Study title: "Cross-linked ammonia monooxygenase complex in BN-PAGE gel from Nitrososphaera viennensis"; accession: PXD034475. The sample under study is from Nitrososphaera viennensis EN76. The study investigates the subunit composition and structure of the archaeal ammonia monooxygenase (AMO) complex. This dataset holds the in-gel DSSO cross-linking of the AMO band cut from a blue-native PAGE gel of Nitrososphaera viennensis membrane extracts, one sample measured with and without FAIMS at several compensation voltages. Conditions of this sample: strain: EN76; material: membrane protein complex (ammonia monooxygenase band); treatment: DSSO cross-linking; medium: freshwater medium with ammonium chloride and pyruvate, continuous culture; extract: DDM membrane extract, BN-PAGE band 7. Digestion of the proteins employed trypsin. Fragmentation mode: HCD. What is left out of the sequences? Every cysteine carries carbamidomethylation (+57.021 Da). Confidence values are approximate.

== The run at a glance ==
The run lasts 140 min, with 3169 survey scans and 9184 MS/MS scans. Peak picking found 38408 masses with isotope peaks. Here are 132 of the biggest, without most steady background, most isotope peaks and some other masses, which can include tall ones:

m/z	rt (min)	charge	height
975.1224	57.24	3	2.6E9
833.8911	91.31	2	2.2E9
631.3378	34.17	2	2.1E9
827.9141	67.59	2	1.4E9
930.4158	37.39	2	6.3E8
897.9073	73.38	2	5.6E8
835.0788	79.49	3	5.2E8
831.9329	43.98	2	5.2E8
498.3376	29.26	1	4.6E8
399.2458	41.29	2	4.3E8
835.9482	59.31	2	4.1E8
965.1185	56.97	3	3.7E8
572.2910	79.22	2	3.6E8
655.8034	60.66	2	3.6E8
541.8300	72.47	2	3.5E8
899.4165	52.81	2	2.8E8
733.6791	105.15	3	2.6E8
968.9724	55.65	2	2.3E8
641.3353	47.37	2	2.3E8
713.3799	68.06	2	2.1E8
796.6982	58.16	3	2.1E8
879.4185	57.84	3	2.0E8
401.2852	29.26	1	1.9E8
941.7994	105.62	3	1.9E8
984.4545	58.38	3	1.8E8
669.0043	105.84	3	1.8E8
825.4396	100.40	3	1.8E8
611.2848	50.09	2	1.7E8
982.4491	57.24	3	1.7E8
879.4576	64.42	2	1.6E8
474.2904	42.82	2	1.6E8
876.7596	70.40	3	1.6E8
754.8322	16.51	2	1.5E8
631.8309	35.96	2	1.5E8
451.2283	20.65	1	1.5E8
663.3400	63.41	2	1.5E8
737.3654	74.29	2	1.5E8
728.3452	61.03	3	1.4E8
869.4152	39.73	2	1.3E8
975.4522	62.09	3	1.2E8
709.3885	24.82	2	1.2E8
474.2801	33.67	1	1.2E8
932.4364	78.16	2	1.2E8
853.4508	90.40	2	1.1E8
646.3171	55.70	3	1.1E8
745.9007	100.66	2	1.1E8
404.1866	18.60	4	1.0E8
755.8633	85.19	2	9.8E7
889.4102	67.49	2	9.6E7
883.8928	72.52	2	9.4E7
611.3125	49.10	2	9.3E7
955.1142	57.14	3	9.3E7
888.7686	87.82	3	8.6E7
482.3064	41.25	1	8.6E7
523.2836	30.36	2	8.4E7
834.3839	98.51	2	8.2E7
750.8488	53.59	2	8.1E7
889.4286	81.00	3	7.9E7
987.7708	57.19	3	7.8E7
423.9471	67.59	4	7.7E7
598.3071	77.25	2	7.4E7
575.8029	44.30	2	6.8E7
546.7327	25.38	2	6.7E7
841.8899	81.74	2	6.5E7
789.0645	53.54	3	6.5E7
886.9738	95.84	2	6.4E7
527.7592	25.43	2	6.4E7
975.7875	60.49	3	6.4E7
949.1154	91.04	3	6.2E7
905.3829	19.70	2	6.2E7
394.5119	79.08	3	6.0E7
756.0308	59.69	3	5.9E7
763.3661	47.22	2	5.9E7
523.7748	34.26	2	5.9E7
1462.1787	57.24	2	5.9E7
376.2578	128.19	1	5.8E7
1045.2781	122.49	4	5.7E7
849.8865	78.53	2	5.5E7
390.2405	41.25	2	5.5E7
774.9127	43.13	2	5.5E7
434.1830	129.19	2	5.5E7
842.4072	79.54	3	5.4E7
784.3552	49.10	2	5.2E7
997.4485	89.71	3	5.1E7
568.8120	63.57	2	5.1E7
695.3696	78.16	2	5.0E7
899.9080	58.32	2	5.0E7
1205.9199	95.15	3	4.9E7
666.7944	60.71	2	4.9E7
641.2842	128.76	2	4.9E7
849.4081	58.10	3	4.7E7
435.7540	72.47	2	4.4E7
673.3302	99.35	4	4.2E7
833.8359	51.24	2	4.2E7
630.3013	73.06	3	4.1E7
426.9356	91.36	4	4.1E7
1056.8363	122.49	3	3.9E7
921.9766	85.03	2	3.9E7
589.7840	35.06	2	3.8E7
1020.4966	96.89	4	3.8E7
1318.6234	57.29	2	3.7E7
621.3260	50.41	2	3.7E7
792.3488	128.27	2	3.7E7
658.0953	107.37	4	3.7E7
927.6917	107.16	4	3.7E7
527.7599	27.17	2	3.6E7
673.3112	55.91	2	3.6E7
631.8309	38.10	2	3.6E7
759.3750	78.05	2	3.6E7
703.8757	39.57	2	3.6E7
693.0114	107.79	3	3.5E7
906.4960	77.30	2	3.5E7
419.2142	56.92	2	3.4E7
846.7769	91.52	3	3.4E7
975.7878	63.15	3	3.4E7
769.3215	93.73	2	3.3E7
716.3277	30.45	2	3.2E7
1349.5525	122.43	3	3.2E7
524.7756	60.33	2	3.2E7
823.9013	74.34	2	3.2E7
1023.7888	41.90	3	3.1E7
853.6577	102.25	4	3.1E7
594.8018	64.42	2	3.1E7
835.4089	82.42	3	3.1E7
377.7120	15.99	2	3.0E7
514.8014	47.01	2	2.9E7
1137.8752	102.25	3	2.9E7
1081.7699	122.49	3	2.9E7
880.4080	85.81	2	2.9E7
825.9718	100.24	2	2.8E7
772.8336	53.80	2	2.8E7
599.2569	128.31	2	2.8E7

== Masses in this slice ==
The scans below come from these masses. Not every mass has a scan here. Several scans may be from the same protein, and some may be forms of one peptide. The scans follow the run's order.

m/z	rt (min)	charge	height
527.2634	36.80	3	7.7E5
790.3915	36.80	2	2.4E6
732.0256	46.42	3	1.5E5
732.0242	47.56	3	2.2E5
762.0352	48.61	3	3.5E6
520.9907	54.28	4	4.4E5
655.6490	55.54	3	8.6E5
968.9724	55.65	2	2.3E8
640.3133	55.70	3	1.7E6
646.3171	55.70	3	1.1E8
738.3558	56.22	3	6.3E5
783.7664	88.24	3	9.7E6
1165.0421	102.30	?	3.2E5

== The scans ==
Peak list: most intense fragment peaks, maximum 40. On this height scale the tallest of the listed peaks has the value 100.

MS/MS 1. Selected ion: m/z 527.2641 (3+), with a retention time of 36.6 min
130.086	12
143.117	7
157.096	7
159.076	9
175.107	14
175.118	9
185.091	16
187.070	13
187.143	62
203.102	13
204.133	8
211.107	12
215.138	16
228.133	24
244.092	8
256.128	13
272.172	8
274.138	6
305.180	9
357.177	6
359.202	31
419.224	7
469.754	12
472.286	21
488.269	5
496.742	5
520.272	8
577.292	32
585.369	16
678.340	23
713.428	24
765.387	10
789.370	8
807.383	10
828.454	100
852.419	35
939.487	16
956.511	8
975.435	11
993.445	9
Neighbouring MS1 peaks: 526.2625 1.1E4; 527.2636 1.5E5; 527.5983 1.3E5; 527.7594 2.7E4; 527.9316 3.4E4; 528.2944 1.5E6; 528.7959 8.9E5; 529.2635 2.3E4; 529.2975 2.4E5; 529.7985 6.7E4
Proposed peptides:
- TLTTAVGEETGTNTGK (firm, 99%)
From: Uncharacterized protein (NVIE_016740, A0A060HS03)
Peak labels:
130.086 → y1-17
187.143 → a2
204.133 → y2
215.138 → b2
228.133 → int(AVG)
256.128 → int(TTA-18)
274.138 → int(TTA)
305.180 → y3
357.177 → int(AVGE)
419.224 → y4
488.269 → b5
520.272 → y5
577.292 → y6
678.340 → y7
789.370 → y8-18
807.383 → y8
975.435 → y10-18
993.445 → y10

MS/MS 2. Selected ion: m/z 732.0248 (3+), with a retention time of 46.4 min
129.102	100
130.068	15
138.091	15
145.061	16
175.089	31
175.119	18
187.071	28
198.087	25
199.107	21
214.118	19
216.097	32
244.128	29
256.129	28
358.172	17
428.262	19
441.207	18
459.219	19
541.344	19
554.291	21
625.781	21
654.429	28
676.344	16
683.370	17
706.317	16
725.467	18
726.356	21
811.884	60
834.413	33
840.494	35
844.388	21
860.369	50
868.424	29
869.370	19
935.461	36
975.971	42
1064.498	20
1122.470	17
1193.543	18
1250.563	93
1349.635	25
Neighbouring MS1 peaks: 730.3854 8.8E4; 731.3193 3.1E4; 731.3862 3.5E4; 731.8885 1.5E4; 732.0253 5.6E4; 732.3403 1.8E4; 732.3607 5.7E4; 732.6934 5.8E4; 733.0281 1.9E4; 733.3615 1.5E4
Proposed peptides:
- SGVNTLTTAVGEETGTNT[-18.0106]GKM[+15.9949]K (fair, 75%)
- SGVNTLTTAVGEETGT[-18.0106]NTGKM[+15.9949]K (speculative, 5%)
From: Uncharacterized protein (NVIE_016740, A0A060HS03)
Peak labels for the leading candidate:
129.102 → y1-18
145.061 → b2
187.071 → int(GE)
198.087 → int(NT[-18.0106])
214.118 → int(VN)
216.097 → int(NT)
244.128 → b3
358.172 → b4
441.207 → b5-18
459.219 → b5
554.291 → b6-18
625.781 → y12(2+)
676.344 → y6
726.356 → p-17(3+)
811.884 → y16(2+)
834.413 → y8
868.424 → y17(2+)
935.461 → y9
975.971 → y19(2+)
1064.498 → y10
1193.543 → y11
1250.563 → y12
1349.635 → y13

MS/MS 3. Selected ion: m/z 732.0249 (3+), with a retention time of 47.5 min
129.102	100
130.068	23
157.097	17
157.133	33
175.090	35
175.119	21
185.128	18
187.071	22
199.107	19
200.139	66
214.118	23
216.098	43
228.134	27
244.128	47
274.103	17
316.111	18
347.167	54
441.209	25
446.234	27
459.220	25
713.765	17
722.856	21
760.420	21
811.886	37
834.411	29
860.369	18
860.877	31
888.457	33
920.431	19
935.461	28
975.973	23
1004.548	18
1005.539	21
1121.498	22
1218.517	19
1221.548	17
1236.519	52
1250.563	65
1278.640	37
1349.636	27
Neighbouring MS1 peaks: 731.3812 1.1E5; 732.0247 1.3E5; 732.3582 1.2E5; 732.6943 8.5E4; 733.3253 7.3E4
Proposed peptides:
- SGVNTLTTAVGEETGTNT[-18.0106]GKM[+15.9949]K (speculative, 20%)
- SGVNTLTTAVGEETGT[-18.0106]NTGKM[+15.9949]K (speculative, 20%)
From: Uncharacterized protein (NVIE_016740, A0A060HS03), if the peptide is right
Peak labels for the leading candidate:
129.102 → y1-18
228.134 → int(AVG)
244.128 → b3
316.111 → int(GEE)
441.209 → b5-18
459.220 → b5
811.886 → y16(2+)
834.411 → y8
935.461 → y9
975.973 → y19(2+)
1250.563 → y12
1349.636 → y13

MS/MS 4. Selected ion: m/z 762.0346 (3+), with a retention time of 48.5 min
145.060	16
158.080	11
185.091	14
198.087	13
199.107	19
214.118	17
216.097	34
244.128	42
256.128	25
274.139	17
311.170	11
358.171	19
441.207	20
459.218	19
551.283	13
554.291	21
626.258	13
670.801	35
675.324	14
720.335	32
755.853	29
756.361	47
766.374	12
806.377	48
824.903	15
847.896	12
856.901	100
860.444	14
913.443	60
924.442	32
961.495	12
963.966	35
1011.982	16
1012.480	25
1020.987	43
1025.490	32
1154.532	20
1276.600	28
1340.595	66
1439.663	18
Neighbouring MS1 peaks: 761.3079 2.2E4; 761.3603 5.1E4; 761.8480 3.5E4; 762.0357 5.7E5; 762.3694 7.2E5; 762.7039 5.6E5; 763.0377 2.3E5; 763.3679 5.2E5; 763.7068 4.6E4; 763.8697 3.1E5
Proposed peptides: unknown

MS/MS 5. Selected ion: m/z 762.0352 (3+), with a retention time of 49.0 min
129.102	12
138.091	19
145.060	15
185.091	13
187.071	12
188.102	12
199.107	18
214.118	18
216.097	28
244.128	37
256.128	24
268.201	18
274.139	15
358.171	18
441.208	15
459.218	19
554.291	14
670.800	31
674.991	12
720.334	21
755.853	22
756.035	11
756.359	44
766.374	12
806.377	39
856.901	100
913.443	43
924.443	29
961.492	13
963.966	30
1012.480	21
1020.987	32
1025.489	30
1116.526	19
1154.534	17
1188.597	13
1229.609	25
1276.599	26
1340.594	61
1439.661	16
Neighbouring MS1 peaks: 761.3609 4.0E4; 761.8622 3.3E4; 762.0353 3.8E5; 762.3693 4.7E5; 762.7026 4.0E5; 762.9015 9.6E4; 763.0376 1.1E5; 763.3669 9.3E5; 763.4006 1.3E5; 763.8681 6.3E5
Proposed peptides: none found

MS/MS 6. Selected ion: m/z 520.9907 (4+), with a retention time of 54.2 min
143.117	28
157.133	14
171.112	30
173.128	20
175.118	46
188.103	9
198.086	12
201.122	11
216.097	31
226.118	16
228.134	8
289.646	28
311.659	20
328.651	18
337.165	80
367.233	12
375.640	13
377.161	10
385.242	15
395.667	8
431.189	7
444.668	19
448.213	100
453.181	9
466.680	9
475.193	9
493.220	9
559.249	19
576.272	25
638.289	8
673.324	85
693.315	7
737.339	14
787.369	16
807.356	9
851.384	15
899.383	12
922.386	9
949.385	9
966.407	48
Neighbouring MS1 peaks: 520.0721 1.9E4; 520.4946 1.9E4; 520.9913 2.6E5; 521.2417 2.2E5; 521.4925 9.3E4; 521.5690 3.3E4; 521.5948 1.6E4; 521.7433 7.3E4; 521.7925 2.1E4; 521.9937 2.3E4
Proposed peptides:
- VAITVNDNDLNTNPQGTDR + an aluminium ion in place of three protons (+23.958 Da) (site open) (good, 90%)
From: Uncharacterized protein (NVIE_016740, A0A060HS03)
Peak labels:
143.117 → a2
171.112 → b2
173.128 → int(TV-28)
175.118 → y1
201.122 → int(TV)
216.097 → y4-17(2+)
226.118 → int(PQ)
228.134 → int(LN)
328.651 → y6-17(2+)
337.165 → y6(2+)
367.233 → b4-18
385.242 → b4
431.189 → y4-17
448.213 → y4
493.220 → y9-17(2+)
559.249 → y5-17
576.272 → y5
673.324 → y6
737.339 → b7
787.369 → y7
851.384 → b8
899.383 → y16(2+)
949.385 → b9-17
966.407 → b9

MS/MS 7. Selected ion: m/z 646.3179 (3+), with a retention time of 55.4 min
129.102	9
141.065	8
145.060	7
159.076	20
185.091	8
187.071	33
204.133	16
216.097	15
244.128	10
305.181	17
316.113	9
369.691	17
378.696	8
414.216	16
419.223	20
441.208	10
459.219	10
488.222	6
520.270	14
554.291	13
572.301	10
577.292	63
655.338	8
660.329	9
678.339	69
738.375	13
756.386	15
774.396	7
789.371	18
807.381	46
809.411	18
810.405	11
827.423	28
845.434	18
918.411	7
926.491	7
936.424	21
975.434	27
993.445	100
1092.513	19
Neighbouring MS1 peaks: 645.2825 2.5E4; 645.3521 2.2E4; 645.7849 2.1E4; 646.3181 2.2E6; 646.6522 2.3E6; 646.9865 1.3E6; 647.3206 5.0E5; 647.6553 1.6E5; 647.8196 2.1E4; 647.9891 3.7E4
Relative to scan 1, this peptide measures about 357.16 Da heavier. Shared peaks include scan 1's y2, y3, y4, y5, y6, y7, y8 and y10. Shifted by that mass: scan 1's b2 to 572.301 (b6 here), b5 to 845.434 (b9 here).
Proposed peptides:
- SGVNTLTTAVGEETGTNTGK (firm, 99%)
From: Uncharacterized protein (NVIE_016740, A0A060HS03)
Peak labels:
129.102 → y1-18
141.065 → int(TG-18)
145.060 → b2
159.076 → int(TG)
187.071 → int(GE)
204.133 → y2
216.097 → int(NT)
244.128 → b3
305.181 → y3
316.113 → int(GEE)
419.223 → y4
441.208 → b5-18
459.219 → b5
488.222 → y10-18(2+)
520.270 → y5
554.291 → b6-18
572.301 → b6
577.292 → y6
655.338 → b7-18
660.329 → y7-18
678.339 → y7
756.386 → b8-18
774.396 → b8
789.371 → y8-18
807.381 → y8
827.423 → b9-18
845.434 → b9
918.411 → y9-18
926.491 → b10-18
936.424 → y9
975.434 → y10-18
993.445 → y10
1092.513 → y11

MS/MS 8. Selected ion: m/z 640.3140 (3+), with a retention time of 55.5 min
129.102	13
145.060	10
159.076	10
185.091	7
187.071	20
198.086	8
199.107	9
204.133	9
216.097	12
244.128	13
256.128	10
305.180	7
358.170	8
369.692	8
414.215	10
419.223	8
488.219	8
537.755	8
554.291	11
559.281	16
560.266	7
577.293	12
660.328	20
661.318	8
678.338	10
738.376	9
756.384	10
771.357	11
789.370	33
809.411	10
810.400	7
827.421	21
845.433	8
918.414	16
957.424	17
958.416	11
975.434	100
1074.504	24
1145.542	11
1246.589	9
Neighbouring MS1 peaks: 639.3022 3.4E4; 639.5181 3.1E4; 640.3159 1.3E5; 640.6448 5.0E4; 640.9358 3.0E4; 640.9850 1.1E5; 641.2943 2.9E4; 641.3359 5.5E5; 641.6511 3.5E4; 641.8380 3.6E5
Proposed peptides: none found

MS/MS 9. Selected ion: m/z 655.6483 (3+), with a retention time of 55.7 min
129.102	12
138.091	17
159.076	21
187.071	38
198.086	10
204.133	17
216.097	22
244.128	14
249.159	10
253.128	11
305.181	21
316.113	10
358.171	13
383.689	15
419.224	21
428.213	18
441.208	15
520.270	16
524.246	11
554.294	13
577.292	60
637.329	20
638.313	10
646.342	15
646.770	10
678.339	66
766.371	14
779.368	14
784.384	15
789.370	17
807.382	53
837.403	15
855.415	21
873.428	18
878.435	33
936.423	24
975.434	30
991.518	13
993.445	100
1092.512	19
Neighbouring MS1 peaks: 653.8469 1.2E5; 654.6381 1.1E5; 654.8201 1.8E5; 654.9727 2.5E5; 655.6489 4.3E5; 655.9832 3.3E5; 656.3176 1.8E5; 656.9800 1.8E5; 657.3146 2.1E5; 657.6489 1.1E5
Proposed peptides:
- SGVNTLT[+27.9949]TAVGEETGTNTGK (tentative, 45%)
- SGVNTLTT[+27.9949]AVGEETGTNTGK (tentative, 45%)
From: Uncharacterized protein (NVIE_016740, A0A060HS03)
Peak labels for the leading candidate:
129.102 → y1-18
159.076 → int(TG)
187.071 → int(GE)
198.086 → int(NT-18)
204.133 → y2
216.097 → int(NT)
244.128 → b3
305.181 → y3
316.113 → int(GEE)
358.171 → b4
419.224 → y4
441.208 → b5-18
520.270 → y5
554.294 → b6-18
577.292 → y6
678.339 → y7
784.384 → b8-18
789.370 → y8-18
807.382 → y8
855.415 → b9-18
873.428 → b9
936.423 → y9
975.434 → y10-18
993.445 → y10
1092.512 → y11

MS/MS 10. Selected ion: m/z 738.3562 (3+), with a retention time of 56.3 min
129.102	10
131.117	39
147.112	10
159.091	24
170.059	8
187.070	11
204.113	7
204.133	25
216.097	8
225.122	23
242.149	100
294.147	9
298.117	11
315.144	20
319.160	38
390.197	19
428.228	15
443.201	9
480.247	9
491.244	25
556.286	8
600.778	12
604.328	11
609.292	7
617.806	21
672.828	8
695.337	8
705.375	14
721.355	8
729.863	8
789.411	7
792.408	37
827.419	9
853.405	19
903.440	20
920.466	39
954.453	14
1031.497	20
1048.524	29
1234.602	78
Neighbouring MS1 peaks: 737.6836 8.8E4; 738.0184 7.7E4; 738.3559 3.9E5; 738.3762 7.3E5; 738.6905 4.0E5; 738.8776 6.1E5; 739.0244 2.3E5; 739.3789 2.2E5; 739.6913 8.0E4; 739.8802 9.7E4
Proposed peptides:
- SGVNTLTTAVGEETGTN[+0.9840]TGKM[+15.9949]K (speculative, 30%)
From: Uncharacterized protein (NVIE_016740, A0A060HS03), if the peptide is right
Peak labels:
129.102 → y1-18
147.112 → y1
294.147 → y2
695.337 → y6
789.411 → y8-64
827.419 → b9-18
853.405 → y8
954.453 → y9

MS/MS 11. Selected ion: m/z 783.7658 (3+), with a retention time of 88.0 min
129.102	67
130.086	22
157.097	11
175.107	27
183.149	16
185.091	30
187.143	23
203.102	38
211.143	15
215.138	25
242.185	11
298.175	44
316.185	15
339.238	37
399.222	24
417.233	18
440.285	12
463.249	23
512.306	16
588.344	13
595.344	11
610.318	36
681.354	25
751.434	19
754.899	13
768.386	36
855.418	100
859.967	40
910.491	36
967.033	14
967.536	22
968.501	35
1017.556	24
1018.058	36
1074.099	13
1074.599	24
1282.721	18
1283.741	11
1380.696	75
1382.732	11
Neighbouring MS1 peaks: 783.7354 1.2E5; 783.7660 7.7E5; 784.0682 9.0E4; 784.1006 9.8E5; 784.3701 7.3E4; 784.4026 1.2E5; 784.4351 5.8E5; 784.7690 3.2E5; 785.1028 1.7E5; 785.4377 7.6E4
Proposed peptides:
- TTLTLTPLKPTDVLSSAFGGTTK (firm, 99%)
From: Uncharacterized protein (NVIE_016740, A0A060HS03)
Peak labels:
129.102 → y1-18
130.086 → y1-17
175.107 → y3(2+)
183.149 → int(PL-28)
185.091 → b2-18
187.143 → int(TL-28)
203.102 → b2
211.143 → int(PL)
215.138 → int(TL)
242.185 → int(LK)
298.175 → b3-18
316.185 → b3
339.238 → int(PLK)
399.222 → b4-18
417.233 → b4
440.285 → int(TPLK)
463.249 → y5
512.306 → b5-18
610.318 → y6
681.354 → y7
754.899 → y15(2+)
768.386 → y8
855.418 → y9
859.967 → y17(2+)
910.491 → y18(2+)
967.033 → y19(2+)
967.536 → y19(2+) 13C
968.501 → y10
1017.556 → y20(2+)
1018.058 → y20(2+) 13C
1074.099 → y21(2+)
1074.599 → y21(2+) 13C
1282.721 → b12
1380.696 → y14

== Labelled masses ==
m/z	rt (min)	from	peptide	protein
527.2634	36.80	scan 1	TLTTAVGEETGTNTGK	Uncharacterized protein (A0A060HS03)
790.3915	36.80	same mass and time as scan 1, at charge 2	TLTTAVGEETGTNTGK	Uncharacterized protein (A0A060HS03)
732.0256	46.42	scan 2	SGVNTLTTAVGEETGTNT[-18.0106]GKM[+15.9949]K (site uncertain)	Uncharacterized protein (A0A060HS03)
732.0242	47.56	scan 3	SGVNTLTTAVGEETGTNT[-18.0106]GKM[+15.9949]K (only a guess)	Uncharacterized protein (A0A060HS03), if the peptide is right
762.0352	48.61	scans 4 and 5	no label	-
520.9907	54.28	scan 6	VAITVNDNDLNTNPQGTDR + an aluminium ion in place of three protons (+23.958 Da) (site open)	Uncharacterized protein (A0A060HS03)
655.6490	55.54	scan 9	SGVNTLT[+27.9949]TAVGEETGTNTGK (site uncertain)	Uncharacterized protein (A0A060HS03)
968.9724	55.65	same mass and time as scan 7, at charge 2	SGVNTLTTAVGEETGTNTGK	Uncharacterized protein (A0A060HS03)
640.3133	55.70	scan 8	no label	-
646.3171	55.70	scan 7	SGVNTLTTAVGEETGTNTGK	Uncharacterized protein (A0A060HS03)
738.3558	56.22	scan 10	SGVNTLTTAVGEETGTN[+0.9840]TGKM[+15.9949]K (only a guess)	Uncharacterized protein (A0A060HS03), if the peptide is right
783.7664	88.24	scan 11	TTLTLTPLKPTDVLSSAFGGTTK	Uncharacterized protein (A0A060HS03)
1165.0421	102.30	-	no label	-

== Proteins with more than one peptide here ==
- Scans 1, 2, 6, 7, 9 and 11: 5 peptides of Uncharacterized protein (NVIE_016740, A0A060HS03). These scans cover residues 849-867 and 882-926 of its 1202 residues. Scans 3 and 10 may belong here too.